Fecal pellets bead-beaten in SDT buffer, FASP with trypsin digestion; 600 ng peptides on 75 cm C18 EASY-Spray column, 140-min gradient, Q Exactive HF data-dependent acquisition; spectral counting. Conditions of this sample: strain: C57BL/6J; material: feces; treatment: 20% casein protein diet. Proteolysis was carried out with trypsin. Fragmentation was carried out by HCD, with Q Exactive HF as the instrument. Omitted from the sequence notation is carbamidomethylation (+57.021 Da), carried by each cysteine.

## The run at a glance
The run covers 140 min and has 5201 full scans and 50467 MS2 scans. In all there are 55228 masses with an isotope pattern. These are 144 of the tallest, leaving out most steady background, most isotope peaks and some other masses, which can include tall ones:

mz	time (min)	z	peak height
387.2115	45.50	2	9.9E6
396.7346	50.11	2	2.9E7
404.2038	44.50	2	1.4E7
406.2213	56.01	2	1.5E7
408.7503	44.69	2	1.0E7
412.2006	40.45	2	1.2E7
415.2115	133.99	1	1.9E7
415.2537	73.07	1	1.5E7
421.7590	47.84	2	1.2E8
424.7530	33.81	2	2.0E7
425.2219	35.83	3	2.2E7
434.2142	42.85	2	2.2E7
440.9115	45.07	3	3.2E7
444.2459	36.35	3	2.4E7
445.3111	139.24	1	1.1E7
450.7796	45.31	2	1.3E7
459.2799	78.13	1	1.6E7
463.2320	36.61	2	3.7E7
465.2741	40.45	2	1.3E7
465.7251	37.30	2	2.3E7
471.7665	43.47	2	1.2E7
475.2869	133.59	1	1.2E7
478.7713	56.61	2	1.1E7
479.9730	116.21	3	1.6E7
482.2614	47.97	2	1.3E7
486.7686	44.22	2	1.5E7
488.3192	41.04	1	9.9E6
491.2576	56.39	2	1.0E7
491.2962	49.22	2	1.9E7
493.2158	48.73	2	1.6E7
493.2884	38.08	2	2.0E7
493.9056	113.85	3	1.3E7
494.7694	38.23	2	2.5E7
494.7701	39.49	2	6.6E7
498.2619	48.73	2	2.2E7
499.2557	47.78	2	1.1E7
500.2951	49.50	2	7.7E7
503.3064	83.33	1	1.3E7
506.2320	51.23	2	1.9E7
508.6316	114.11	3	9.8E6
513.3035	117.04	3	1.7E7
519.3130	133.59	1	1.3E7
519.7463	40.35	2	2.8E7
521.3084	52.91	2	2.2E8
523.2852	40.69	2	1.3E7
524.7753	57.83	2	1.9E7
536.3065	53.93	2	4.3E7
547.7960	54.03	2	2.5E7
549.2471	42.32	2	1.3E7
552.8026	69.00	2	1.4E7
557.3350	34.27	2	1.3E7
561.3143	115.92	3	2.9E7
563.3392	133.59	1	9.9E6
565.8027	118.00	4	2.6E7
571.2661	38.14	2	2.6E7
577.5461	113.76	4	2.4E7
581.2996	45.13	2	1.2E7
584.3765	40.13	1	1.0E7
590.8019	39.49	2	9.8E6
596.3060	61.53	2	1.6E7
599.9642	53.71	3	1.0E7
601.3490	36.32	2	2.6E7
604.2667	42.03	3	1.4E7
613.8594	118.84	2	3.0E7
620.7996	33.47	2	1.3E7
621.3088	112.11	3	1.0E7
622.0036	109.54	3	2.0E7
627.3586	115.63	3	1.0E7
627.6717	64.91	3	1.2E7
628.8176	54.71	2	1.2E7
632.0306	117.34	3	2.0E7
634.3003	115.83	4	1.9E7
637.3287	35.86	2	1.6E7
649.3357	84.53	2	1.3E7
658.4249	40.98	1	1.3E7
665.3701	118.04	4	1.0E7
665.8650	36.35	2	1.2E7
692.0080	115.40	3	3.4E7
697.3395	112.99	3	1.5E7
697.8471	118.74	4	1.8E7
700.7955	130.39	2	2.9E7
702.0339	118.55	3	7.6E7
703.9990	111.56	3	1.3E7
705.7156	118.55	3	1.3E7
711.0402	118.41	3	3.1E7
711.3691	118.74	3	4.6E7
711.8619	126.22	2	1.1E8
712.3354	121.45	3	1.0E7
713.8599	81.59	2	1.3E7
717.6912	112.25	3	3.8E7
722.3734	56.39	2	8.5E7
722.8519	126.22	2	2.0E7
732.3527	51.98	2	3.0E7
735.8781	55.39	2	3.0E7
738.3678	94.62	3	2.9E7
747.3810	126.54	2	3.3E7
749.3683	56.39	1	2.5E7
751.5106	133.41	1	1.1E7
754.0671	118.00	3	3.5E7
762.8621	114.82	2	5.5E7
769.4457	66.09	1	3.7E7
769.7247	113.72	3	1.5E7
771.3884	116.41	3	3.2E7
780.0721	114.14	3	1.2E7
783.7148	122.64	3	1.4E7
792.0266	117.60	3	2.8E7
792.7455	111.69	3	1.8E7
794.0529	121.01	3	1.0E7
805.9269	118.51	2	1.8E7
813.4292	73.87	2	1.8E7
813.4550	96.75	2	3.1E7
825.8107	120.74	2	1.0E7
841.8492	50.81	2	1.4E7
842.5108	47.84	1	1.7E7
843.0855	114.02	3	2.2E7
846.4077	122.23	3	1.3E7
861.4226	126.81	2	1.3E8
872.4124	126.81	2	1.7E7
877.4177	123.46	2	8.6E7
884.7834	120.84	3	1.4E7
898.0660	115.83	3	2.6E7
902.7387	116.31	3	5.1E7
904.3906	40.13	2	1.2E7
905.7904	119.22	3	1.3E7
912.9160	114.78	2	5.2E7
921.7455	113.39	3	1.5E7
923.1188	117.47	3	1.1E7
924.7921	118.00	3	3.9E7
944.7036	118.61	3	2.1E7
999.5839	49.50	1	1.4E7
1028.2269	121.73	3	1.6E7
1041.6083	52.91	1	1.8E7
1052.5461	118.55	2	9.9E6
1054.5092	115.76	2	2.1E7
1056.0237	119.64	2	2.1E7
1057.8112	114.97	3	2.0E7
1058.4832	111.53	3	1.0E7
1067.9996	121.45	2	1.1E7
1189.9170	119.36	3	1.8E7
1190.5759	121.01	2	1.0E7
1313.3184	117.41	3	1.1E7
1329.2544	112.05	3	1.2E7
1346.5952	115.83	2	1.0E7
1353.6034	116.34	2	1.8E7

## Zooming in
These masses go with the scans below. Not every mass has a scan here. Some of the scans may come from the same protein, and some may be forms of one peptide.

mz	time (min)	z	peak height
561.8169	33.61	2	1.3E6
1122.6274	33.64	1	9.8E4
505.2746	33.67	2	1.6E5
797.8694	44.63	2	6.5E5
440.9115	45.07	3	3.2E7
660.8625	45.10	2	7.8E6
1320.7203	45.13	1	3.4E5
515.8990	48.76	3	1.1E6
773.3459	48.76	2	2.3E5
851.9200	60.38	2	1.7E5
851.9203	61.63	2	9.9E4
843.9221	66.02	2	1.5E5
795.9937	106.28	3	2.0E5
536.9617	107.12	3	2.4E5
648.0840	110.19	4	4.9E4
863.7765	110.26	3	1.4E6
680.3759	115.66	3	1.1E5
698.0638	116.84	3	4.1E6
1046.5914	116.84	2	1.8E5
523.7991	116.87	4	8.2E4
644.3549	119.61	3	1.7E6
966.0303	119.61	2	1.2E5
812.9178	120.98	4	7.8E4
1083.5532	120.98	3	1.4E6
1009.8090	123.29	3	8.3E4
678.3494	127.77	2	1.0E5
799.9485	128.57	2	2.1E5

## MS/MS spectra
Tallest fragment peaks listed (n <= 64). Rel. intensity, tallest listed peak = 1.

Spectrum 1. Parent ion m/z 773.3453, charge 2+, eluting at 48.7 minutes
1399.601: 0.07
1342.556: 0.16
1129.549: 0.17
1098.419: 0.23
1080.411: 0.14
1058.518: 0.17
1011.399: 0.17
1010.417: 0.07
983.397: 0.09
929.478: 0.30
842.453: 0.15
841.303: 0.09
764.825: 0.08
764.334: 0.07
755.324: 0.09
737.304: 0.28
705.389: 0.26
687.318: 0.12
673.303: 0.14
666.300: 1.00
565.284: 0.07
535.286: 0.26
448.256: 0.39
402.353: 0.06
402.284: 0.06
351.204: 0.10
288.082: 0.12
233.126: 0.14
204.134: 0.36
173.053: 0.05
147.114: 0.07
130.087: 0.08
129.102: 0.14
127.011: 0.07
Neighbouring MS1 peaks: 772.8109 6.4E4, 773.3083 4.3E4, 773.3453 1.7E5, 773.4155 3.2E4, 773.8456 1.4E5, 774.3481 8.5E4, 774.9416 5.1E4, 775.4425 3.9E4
Possible peptides:
1. GDDEAESHGLSPFGK (confident)
Protein: Dipeptidase 1 (Dpep1, P31428, Mus musculus)
Peaks accounted for:
y_1-H2O	129.102
y_1-NH3	130.087
y_1	147.114
b_2	173.053
y_2	204.134
b_3	288.082
y_3	351.204
y_4	448.256
y_5	535.286
y_11(2+)	565.284
y_13(2+)	687.318
y_7	705.389
parent-H2O(2+)	764.334
parent-NH3(2+)	764.825
b_8	841.303
y_8	842.453
y_9	929.478
b_10	1011.399
y_10	1058.518
b_11-H2O	1080.411
b_11	1098.419
y_11	1129.549
b_13	1342.556
b_14	1399.601

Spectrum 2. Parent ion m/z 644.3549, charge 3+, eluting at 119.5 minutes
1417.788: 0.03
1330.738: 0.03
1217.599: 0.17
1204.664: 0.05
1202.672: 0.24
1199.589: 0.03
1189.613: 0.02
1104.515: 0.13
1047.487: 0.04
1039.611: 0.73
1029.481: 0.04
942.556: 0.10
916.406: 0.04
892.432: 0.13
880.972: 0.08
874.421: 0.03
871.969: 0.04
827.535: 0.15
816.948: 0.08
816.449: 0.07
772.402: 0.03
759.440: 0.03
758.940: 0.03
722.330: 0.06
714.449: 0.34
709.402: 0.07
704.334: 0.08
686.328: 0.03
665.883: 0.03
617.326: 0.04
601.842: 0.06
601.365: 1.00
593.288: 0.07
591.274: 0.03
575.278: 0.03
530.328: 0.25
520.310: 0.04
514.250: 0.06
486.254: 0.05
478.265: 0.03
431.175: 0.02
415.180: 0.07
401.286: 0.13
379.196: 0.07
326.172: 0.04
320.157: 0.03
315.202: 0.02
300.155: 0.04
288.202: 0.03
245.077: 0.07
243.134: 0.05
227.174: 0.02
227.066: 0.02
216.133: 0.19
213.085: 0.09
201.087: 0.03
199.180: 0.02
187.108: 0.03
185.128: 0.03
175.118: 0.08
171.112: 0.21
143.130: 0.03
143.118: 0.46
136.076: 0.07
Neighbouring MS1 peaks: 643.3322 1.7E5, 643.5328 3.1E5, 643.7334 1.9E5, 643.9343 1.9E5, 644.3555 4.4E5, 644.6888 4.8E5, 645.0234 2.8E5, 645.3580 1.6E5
Possible peptides:
1. GLEDVSKYPDLIAELLR (confident)
Protein: Dipeptidase 1 (Dpep1, P31428, Mus musculus)
Peaks accounted for:
imm. Y	136.076
a_2	143.118
b_2	171.112
y_1	175.118
internal IA	185.128
internal VS	187.108
internal LI-CO	199.180
internal AE	201.087
internal PD	213.085
internal SK	216.133
internal ED-H2O	227.066
internal LI	227.174
internal LE	243.134
internal ED	245.077
y_2	288.202
b_3	300.155
internal VSK	315.202
internal PDL	326.172
internal SKY	379.196
y_3	401.286
b_4	415.180
internal EDVS	431.175
internal VSKY	478.265
a_5	486.254
b_5	514.250
y_9(2+)	520.310
y_4	530.328
y_5	601.365
y_10(2+)	601.842
y_11(2+)	665.883
y_12(2+)	709.402
y_6	714.449
y_13(2+)	758.940
y_13(2+) iso1	759.440
y_14(2+)	816.449
y_14(2+) iso1	816.948
y_7	827.535
y_15-H2O(2+)	871.969
b_8-H2O	874.421
y_15(2+)	880.972
b_8	892.432
y_8	942.556
y_9	1039.611
b_10	1104.515
a_11	1189.613
b_11-H2O	1199.589
y_10	1202.672
b_11	1217.599
y_12	1417.788

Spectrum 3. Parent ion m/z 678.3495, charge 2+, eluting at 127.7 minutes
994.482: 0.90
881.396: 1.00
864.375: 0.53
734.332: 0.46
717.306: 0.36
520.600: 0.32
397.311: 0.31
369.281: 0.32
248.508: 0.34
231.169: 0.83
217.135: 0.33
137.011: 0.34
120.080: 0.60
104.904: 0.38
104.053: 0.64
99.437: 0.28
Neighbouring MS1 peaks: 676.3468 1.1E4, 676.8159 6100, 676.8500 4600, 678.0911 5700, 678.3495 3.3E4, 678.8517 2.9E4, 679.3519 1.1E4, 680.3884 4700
Possible peptides:
1. QLSFEEFIMLV (fairly confident)
Protein: Protein S100-A9 (S100A9, P28783, Bos taurus)
Peaks accounted for:
imm. M	104.053
imm. F	120.080
y_2	231.169
b_6-NH3	717.306
b_6	734.332
b_7-NH3	864.375
b_7	881.396
b_8	994.482

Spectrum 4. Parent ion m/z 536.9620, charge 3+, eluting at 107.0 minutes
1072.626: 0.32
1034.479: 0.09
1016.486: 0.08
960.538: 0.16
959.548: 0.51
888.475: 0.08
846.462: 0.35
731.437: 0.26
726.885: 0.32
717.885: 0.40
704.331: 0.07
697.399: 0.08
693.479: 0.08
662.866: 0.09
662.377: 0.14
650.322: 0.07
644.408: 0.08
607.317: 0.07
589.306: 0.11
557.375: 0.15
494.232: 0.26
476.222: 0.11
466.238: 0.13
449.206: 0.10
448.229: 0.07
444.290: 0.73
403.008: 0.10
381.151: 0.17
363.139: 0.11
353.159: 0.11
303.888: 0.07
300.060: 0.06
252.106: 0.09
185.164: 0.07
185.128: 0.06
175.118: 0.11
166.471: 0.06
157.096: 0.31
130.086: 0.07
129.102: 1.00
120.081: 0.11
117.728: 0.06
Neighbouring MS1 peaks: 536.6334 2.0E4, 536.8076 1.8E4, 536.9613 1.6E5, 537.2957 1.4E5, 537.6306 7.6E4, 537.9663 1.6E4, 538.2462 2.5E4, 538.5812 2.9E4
Possible peptides:
1. GVEGGHLIDSSLGVLR (confident)
Protein: Dipeptidase 1 (Dpep1, P31428, Mus musculus)
Peaks accounted for:
a_2	129.102
b_2	157.096
y_1	175.118
internal GGH	252.106
internal EGGH	381.151
y_4	444.290
y_5	557.375
y_6	644.408
b_7	650.322
y_13(2+)	662.377
b_15(2+)	717.885
y_14(2+)	726.885
y_7	731.437
y_8	846.462
y_9	959.548
b_11-H2O	1034.479
y_10	1072.626

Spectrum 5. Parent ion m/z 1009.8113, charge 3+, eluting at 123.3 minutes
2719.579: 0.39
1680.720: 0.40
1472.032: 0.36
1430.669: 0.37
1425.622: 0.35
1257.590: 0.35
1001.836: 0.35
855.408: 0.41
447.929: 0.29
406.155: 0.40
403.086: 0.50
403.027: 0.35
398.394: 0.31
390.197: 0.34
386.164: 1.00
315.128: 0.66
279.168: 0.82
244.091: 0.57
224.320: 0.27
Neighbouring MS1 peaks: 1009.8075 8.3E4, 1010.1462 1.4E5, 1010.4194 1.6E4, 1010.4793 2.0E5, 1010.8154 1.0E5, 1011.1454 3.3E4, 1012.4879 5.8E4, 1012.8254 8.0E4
Possible peptides:
1. NEAAINEIMEDLDTNVDKQLSFEEFI (tentative)
Protein: Protein S100-A9 (S100A9, P28783, Bos taurus), if the peptide is right
Peaks accounted for:
b_2	244.091
y_2	279.168
b_3	315.128
b_4	386.164
y_3-H2O	390.197
b_8	855.408

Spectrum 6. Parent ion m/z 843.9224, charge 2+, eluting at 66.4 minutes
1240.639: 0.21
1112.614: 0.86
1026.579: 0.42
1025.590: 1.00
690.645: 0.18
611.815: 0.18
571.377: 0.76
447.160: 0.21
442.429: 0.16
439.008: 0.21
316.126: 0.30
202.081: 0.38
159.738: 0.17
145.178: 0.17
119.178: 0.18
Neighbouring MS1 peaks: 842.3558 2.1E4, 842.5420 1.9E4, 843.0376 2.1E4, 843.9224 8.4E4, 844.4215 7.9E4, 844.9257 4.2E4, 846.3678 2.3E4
Possible peptides:
1. SNNMQSPEEVPITLK (fairly confident)
Protein: Dipeptidase 1 (Dpep1, P31428, Mus musculus)
Peaks accounted for:
b_2	202.081
b_3	316.126
b_4	447.160
y_5	571.377
y_9	1025.590
y_10	1112.614

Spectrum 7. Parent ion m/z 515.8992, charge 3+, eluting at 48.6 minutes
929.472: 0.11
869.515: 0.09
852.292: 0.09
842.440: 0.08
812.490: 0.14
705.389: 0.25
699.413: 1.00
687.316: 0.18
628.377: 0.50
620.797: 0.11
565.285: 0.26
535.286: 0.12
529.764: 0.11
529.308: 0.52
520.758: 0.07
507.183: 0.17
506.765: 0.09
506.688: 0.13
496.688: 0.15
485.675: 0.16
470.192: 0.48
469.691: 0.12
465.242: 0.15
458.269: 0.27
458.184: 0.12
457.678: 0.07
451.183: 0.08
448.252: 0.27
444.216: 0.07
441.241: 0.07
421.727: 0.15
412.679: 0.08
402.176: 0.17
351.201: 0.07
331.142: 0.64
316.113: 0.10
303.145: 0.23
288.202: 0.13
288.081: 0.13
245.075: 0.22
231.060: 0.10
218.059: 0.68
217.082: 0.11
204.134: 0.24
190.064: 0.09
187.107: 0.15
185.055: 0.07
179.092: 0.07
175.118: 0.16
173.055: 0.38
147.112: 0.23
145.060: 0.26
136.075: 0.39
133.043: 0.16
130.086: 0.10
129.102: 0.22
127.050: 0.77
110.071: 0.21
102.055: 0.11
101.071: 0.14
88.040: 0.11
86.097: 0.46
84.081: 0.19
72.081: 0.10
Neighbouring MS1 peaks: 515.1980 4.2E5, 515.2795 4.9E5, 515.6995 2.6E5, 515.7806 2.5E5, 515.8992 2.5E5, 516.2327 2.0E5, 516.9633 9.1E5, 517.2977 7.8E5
The same neutral mass as scan 1, in a different charge state and at about the same time. Recurring here: that scan's y_3, y_4, y_5, y_7, y_8, y_9, y_11(2+) and y_13(2+).
Possible peptides:
1. GDDEAESHGLSPFGK (confident)
Protein: Dipeptidase 1 (Dpep1, P31428, Mus musculus)
Peaks accounted for:
imm. K-NH3	84.081
imm. L/I	86.097
imm. D	88.040
imm. E	102.055
imm. H	110.071
y_1-H2O	129.102
y_1-NH3	130.086
a_2	145.060
y_1	147.112
b_2	173.055
y_2-NH3	187.107
y_2	204.134
b_3	288.081
internal DEA	316.113
y_3	351.201
y_8(2+)	421.727
y_4	448.252
y_9(2+)	465.242
y_10-H2O(2+)	520.758
y_10(2+)	529.764
y_5	535.286
y_11(2+)	565.285
y_12-H2O(2+)	620.797
y_13(2+)	687.316
y_7	705.389
y_8	842.440
y_9	929.472
Probably co-isolated: CGIAVAPVSR/2 at m/z 515.28, with y_1 175.118, b_2 218.059, b_3 331.142, b_4 402.176, y_4 458.269, y_5 529.308, y_6 628.377, y_7 699.413, y_8 812.490, y_9 869.515

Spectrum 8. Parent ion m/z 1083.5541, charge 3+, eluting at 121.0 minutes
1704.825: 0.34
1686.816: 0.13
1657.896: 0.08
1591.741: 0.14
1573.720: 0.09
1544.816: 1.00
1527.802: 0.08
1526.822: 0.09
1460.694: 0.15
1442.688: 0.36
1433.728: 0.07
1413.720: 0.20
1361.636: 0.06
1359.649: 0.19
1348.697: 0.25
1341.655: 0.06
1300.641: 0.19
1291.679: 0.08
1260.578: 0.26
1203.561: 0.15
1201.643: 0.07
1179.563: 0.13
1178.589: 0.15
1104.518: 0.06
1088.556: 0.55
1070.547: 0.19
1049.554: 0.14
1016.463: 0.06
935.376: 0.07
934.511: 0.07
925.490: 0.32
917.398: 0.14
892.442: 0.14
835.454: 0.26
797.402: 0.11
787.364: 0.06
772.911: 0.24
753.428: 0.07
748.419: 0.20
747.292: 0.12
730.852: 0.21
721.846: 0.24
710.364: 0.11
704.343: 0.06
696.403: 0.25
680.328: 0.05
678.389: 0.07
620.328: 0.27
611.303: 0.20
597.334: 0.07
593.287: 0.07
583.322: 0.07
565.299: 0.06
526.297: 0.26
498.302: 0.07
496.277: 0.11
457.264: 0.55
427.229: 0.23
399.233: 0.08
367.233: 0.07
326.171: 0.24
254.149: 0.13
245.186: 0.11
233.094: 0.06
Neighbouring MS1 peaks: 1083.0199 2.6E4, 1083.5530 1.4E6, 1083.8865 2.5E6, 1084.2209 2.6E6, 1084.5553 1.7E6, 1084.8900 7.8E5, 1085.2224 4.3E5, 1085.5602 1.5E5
Possible peptides:
1. VAGAGAVGLGGDYDGVTMLPVGLEDVSKYPDLI (confident)
Protein: Dipeptidase 1 (Dpep1, P31428, Mus musculus)
Peaks accounted for:
internal TM	233.094
y_2	245.186
internal PVG	254.149
internal PDL	326.171
internal LPVG	367.233
a_6	399.233
b_6	427.229
y_4	457.264
internal PVGLE	496.277
a_7	498.302
b_7	526.297
b_8	583.322
internal PVGLED	611.303
y_5	620.328
b_9-H2O	678.389
b_9	696.403
y_6	748.419
b_10	753.428
y_14(2+)	772.911
y_7	835.454
y_9	1049.554
y_10	1178.589
b_14	1203.561
b_15	1260.578
y_11	1291.679
b_16-H2O	1341.655
y_12	1348.697
b_16	1359.649
b_17-H2O	1442.688
b_17	1460.694
y_14-H2O	1526.822
y_14-NH3	1527.802
y_14	1544.816
b_18-H2O	1573.720
b_18	1591.741
y_15	1657.896
b_19-H2O	1686.816
b_19	1704.825

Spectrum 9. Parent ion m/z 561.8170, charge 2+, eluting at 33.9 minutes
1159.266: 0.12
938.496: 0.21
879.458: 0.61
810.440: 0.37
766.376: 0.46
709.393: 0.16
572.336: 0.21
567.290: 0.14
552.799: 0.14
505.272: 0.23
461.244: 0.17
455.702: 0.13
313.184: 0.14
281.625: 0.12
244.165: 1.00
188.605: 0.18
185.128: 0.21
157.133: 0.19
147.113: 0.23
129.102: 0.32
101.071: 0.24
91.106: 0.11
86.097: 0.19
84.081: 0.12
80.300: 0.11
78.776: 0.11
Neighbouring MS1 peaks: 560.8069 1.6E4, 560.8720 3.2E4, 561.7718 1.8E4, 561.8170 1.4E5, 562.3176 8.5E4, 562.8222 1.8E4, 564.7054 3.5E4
Possible peptides:
1. LAQTHTNIPK (confident)
Protein: Dipeptidase 1 (Dpep1, P31428, Mus musculus)
Peaks accounted for:
imm. K-NH3	84.081
imm. L/I	86.097
imm. Q	101.071
y_1-H2O	129.102
y_1	147.113
a_2	157.133
b_2	185.128
y_2	244.165
b_3	313.184
y_8-NH3(2+)	461.244
y_9(2+)	505.272
parent-H2O(2+)	552.799
y_5	572.336
y_6	709.393
b_7	766.376
y_7	810.440
b_8	879.458
y_8	938.496

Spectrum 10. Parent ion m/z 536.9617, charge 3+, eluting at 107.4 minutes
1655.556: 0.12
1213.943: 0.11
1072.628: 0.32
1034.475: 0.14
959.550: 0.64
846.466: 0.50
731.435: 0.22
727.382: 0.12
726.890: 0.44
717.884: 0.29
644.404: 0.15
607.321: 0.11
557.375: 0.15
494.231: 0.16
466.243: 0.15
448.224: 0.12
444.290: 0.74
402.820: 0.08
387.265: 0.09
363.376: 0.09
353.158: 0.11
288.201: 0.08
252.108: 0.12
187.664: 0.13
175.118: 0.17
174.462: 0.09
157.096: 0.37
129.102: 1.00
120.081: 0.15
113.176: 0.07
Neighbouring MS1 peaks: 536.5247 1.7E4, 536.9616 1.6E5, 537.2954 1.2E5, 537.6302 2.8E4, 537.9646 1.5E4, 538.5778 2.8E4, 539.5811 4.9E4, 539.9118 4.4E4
The same precursor as scan 4 and at about the same time. Shared peaks include scan 4's y_4, y_5, y_6, y_7, y_8, y_9, y_10 and y_14(2+).
Possible peptides:
1. GVEGGHLIDSSLGVLR (confident)
Protein: Dipeptidase 1 (Dpep1, P31428, Mus musculus)
Peaks accounted for:
a_2	129.102
b_2	157.096
y_1	175.118
internal GGH	252.108
y_2	288.201
y_3	387.265
y_4	444.290
y_5	557.375
y_6	644.404
b_15(2+)	717.884
y_14(2+)	726.890
y_7	731.435
y_8	846.466
y_9	959.550
b_11-H2O	1034.475
y_10	1072.628

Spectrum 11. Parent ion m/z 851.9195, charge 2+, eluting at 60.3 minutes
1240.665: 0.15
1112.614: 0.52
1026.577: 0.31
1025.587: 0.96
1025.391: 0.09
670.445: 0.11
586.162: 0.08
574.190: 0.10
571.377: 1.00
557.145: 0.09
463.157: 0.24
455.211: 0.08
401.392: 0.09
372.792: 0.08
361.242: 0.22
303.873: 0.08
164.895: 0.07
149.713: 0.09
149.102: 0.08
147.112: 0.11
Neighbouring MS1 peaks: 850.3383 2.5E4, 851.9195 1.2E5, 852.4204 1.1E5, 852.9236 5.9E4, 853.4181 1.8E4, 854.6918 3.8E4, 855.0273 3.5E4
Against scan 6, the neutral mass is about 15.99 Da heavier. Recurring here: that scan's y_5, y_9 and y_10. Shifted by that mass: that scan's b_4 to 463.157.
Possible peptides:
1. SNNM[Oxidation]QSPEEVPITLK (confident)
Protein: Dipeptidase 1 (Dpep1, P31428, Mus musculus)
Peaks accounted for:
y_1	147.112
y_3	361.242
internal PEEV	455.211
b_4	463.157
y_5	571.377
b_5-NH3	574.190
y_6	670.445
y_9	1025.587
y_10	1112.614
y_11	1240.665

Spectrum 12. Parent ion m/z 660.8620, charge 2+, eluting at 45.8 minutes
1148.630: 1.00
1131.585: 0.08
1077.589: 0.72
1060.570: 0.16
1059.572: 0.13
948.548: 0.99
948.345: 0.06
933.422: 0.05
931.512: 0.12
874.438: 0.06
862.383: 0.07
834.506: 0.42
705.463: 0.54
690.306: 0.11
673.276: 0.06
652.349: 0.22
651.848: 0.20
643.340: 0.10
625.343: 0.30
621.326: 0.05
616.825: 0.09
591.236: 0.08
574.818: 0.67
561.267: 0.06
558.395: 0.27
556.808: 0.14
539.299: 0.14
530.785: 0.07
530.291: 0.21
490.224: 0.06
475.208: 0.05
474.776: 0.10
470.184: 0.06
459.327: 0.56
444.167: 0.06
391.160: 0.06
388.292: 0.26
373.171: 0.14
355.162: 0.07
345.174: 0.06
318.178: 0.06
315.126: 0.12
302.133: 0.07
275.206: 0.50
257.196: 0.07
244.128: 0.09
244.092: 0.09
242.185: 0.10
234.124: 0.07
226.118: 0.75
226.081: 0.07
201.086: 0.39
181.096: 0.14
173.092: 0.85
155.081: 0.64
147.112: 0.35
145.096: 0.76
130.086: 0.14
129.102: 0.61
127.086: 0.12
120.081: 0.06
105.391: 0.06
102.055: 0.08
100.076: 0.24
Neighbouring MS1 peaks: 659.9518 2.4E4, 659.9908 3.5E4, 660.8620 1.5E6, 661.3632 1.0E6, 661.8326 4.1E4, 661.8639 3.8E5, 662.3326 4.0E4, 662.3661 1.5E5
Possible peptides:
1. ATAENEFVALKK (fairly confident)
Protein: Keratin, type II cuticular Hb6 (Krt86, P97861, Mus musculus) (or a close relative), a common contaminant
Peaks accounted for:
imm. E	102.055
imm. F	120.081
y_1-H2O	129.102
y_1-NH3	130.086
a_2	145.096
y_1	147.112
b_2-H2O	155.081
b_2	173.092
internal AE	201.086
internal EN-H2O	226.081
b_3-H2O	226.118
internal LK	242.185
internal EN	244.092
b_3	244.128
y_2-H2O	257.196
y_2	275.206
internal TAE	302.133
internal AEN	315.126
internal FVA	318.178
a_4	345.174
b_4-H2O	355.162
b_4	373.171
y_3	388.292
internal NEF	391.160
y_4	459.327
b_5-NH3	470.184
y_8(2+)	474.776
y_9-H2O(2+)	530.291
y_9-NH3(2+)	530.785
y_9(2+)	539.299
y_5	558.395
y_10(2+)	574.818
y_11-NH3(2+)	616.825
y_11(2+)	625.343
parent-H2O(2+)	651.848
parent-NH3(2+)	652.349
y_6	705.463
y_7	834.506
b_8	862.383
b_9	933.422
y_8	948.548
y_9-H2O	1059.572
y_9-NH3	1060.570
y_9	1077.589
y_10	1148.630

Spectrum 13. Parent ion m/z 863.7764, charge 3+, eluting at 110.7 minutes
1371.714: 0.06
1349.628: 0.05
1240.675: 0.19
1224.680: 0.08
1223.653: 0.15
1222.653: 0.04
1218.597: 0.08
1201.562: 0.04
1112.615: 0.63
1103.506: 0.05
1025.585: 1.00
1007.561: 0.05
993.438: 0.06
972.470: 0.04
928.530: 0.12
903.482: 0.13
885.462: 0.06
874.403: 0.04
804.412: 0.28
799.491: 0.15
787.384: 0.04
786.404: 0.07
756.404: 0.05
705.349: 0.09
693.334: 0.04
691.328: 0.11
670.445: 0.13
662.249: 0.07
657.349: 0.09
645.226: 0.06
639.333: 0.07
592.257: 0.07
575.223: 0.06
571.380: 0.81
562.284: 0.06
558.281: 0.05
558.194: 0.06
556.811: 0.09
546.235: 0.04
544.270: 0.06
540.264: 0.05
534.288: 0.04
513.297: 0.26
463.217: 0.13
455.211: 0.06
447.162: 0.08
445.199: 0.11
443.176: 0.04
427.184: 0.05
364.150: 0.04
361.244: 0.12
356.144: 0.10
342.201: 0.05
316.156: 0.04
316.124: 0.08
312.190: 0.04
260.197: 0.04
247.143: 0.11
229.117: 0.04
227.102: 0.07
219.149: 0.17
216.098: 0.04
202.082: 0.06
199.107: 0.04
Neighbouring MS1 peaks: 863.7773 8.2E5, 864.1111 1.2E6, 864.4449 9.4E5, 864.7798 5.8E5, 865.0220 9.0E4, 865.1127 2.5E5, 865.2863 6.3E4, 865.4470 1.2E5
Relative to scan 6, the neutral mass is about 902.48 Da heavier. The peaks in common include that scan's y_5, y_9 and y_10. Shifted by that mass: scan 6's b_3 to 1218.597 (b_11 here), b_4 to 1349.628 (b_12 here).
Possible peptides:
1. VFSEVELVSNNMQSPEEVPITLK (confident)
Protein: Dipeptidase 1 (Dpep1, P31428, Mus musculus)
Peaks accounted for:
internal PE-CO	199.107
internal SN	202.082
internal QS	216.098
a_2	219.149
internal PE	227.102
internal EV	229.117
b_2	247.143
y_2	260.197
internal PIT	312.190
internal SNN	316.124
internal VEL	342.201
internal PEE	356.144
y_3	361.244
internal FSE	364.150
internal SPEE	443.176
internal SNNM	447.162
internal PEEV	455.211
b_4	463.217
y_9(2+)	513.297
a_5	534.288
b_5-H2O	544.270
y_10(2+)	556.811
b_5	562.284
y_5	571.380
y_6	670.445
b_6	691.328
b_7-H2O	786.404
y_7	799.491
b_7	804.412
b_8-H2O	885.462
b_8	903.482
y_8	928.530
y_9	1025.585
y_10	1112.615
b_11-NH3	1201.562
b_11	1218.597
y_11-H2O	1222.653
y_11-NH3	1223.653
y_11	1240.675
b_12	1349.628
y_12	1371.714

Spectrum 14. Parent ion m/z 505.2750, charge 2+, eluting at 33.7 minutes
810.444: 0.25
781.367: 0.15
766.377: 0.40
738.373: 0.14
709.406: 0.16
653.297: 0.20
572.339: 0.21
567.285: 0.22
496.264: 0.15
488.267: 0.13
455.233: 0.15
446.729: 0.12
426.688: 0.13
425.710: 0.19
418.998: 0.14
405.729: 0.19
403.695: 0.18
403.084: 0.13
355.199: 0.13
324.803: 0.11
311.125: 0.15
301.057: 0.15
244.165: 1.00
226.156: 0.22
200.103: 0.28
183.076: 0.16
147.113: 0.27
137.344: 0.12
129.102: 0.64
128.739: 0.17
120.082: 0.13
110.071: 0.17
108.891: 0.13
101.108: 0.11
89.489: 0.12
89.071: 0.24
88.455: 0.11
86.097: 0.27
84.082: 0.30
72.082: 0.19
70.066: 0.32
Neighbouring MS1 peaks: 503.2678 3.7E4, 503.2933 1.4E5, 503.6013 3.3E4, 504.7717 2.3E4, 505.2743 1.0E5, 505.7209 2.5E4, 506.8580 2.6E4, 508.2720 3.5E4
Against scan 9, the neutral mass is about 113.08 Da lighter. Shared peaks include that scan's y_1, y_2, y_5, y_6 and y_7. Moved by the same mass: scan 9's b_3 to 200.103 (b_2 here), b_7 to 653.297 (b_6 here), b_8 to 766.377 (b_7 here).
Possible peptides:
1. AQTHTNIPK (confident)
Protein: Dipeptidase 1 (Dpep1, P31428, Mus musculus)
Peaks accounted for:
imm. P	70.066
imm. K-NH3	84.082
imm. L/I	86.097
imm. K	101.108
imm. H	110.071
y_1-H2O	129.102
y_1	147.113
b_2-NH3	183.076
b_2	200.103
y_2-H2O	226.156
y_2	244.165
y_6(2+)	355.199
y_7(2+)	405.729
parent-H2O(2+)	496.264
y_5	572.339
b_6	653.297
y_6	709.406
b_7	766.377
y_7	810.444

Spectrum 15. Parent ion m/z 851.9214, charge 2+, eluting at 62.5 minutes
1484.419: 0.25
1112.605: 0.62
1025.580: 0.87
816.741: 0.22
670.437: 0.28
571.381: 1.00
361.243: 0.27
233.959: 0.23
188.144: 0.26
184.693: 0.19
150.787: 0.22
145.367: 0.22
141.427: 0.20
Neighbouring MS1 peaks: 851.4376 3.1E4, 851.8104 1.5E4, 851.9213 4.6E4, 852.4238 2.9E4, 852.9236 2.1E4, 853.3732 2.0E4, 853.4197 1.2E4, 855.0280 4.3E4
Same precursor as scan 11, but 2 min later. Shared peaks include scan 11's y_3, y_5, y_6, y_9 and y_10.
Possible peptides:
1. SNNM[Oxidation]QSPEEVPITLK (fairly confident)
Protein: Dipeptidase 1 (Dpep1, P31428, Mus musculus)
Peaks accounted for:
y_3	361.243
y_5	571.381
y_6	670.437
y_9	1025.580
y_10	1112.605

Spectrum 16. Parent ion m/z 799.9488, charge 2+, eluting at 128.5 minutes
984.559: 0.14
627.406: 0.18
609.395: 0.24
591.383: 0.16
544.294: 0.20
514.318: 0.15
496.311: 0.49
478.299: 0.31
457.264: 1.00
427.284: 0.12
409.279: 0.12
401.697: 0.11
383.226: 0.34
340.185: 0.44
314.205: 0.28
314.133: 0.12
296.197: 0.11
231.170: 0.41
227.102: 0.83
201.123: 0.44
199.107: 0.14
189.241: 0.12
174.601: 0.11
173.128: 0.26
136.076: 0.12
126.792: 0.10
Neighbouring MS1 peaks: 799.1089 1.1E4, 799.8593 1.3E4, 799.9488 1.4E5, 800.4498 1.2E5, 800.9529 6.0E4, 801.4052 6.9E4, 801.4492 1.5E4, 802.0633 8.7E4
Possible peptides:
1. SILSILLDEASPELV (confident)
Protein: Prosaposin (PSAP, P26779, Bos taurus)
Peaks accounted for:
a_2	173.128
internal PE-CO	199.107
b_2	201.123
internal PE	227.102
y_2	231.170
b_3-H2O	296.197
internal SPE	314.133
b_3	314.205
internal PEL	340.185
b_4-H2O	383.226
y_4	457.264
b_5-H2O	496.311
b_5	514.318
y_5	544.294
b_6-H2O	609.395
b_6	627.406
b_9	984.559

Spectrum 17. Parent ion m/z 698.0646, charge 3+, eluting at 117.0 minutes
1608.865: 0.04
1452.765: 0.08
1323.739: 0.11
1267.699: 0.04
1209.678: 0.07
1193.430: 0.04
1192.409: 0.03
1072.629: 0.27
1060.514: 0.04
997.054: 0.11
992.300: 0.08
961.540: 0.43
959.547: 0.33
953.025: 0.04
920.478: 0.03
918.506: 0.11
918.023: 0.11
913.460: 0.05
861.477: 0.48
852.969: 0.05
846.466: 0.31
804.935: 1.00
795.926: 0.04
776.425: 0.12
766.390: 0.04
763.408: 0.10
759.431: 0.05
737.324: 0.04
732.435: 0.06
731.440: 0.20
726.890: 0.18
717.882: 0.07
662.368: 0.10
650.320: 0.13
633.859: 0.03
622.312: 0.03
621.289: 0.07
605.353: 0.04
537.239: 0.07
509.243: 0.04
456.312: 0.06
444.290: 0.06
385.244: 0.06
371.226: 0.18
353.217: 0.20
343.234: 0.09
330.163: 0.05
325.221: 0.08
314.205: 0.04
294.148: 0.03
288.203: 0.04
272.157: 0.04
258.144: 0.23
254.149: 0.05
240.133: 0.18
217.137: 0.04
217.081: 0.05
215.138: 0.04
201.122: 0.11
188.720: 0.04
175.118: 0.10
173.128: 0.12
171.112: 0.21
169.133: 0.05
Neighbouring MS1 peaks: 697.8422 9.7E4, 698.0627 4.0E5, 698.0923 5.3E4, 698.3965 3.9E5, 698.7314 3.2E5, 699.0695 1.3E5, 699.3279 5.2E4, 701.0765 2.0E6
Relative to scan 4, this peptide measures about 483.31 Da heavier. The peaks in common include that scan's y_1, y_4, y_7, y_8, y_9, y_10, y_13(2+) and y_14(2+).
Possible peptides:
1. VASLIGVEGGHLIDSSLGVLR (confident)
Protein: Dipeptidase 1 (Dpep1, P31428, Mus musculus)
Peaks accounted for:
b_2	171.112
internal SL-CO	173.128
y_1	175.118
internal SL	201.122
b_3-H2O	240.133
internal ASL-H2O	254.149
b_3	258.144
internal ASL	272.157
y_2	288.203
internal SLI	314.205
a_4	343.234
b_4-H2O	353.217
b_4	371.226
internal ASLI	385.244
y_4	444.290
y_11(2+)	605.353
y_12(2+)	633.859
y_13(2+)	662.368
y_14-H2O(2+)	717.882
y_14(2+)	726.890
y_7	731.440
y_15(2+)	776.425
y_16-H2O(2+)	795.926
y_16(2+)	804.935
y_8	846.466
y_17-NH3(2+)	852.969
y_17(2+)	861.477
y_18(2+)	918.023
y_19-NH3(2+)	953.025
y_9	959.547
y_19(2+)	961.540
y_20(2+)	997.054
y_10	1072.629
y_11	1209.678
y_13	1323.739
y_14	1452.765
y_16	1608.865

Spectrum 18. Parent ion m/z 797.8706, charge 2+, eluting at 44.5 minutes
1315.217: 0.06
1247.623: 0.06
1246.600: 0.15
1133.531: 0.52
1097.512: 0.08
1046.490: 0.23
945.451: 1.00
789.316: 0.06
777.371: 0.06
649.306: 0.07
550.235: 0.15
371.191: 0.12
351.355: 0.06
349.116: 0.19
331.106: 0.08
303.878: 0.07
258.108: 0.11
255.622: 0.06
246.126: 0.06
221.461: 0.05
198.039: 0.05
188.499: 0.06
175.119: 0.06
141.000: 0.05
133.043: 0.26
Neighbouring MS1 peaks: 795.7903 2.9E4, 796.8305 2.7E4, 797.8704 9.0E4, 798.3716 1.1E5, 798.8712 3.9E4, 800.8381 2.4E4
Possible peptides:
1. TSCISTPAQVTCNR (confident)
Protein: Keratin-associated protein (Krtap11-1, E9Q2E9, Mus musculus) (or a close relative), a common contaminant
Peaks accounted for:
imm. C(cam)	133.043
y_1	175.119
b_3-H2O	331.106
b_3	349.116
y_4	550.235
y_5	649.306
y_6	777.371
y_8	945.451
y_9	1046.490
y_10	1133.531
y_11	1246.600

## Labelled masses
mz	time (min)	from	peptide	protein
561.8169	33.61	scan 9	LAQTHTNIPK	Dpep1
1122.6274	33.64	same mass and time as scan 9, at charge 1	LAQTHTNIPK	Dpep1
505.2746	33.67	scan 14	AQTHTNIPK	Dpep1
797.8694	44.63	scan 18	TSCISTPAQVTCNR	Krtap11-1 (or a close relative), a contaminant
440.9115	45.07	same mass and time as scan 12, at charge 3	ATAENEFVALKK	Krt86 (or a close relative), a contaminant
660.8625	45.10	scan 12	ATAENEFVALKK	Krt86 (or a close relative), a contaminant
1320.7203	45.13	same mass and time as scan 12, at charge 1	ATAENEFVALKK	Krt86 (or a close relative), a contaminant
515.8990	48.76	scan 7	GDDEAESHGLSPFGK	Dpep1
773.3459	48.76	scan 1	GDDEAESHGLSPFGK	Dpep1
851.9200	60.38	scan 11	SNNM[Oxidation]QSPEEVPITLK	Dpep1
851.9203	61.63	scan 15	SNNM[Oxidation]QSPEEVPITLK	Dpep1
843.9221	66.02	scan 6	SNNMQSPEEVPITLK	Dpep1
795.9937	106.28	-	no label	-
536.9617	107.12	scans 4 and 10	GVEGGHLIDSSLGVLR	Dpep1
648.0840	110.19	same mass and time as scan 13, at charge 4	VFSEVELVSNNMQSPEEVPITLK	Dpep1
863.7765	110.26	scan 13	VFSEVELVSNNMQSPEEVPITLK	Dpep1
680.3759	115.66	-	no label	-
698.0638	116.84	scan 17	VASLIGVEGGHLIDSSLGVLR	Dpep1
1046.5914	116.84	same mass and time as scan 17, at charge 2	VASLIGVEGGHLIDSSLGVLR	Dpep1
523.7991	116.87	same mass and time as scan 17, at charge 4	VASLIGVEGGHLIDSSLGVLR	Dpep1
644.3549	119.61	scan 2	GLEDVSKYPDLIAELLR	Dpep1
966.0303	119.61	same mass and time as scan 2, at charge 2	GLEDVSKYPDLIAELLR	Dpep1
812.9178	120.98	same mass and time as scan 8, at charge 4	VAGAGAVGLGGDYDGVTMLPVGLEDVSKYPDLI	Dpep1
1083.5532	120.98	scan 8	VAGAGAVGLGGDYDGVTMLPVGLEDVSKYPDLI	Dpep1
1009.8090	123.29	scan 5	NEAAINEIMEDLDTNVDKQLSFEEFI (uncertain)	S100A9, if the peptide is right
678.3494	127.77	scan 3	QLSFEEFIMLV	S100A9
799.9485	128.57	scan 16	SILSILLDEASPELV	PSAP

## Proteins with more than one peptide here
- Scans 1, 2, 4, 6, 7, 8, 9, 10, 11, 13, 14, 15 and 17: 9 peptides of Dipeptidase 1 (Dpep1, P31428, Mus musculus). These scans cover residues 61-70, 134-154, 183-197, 293-330 and 349-371 of its 410 residues.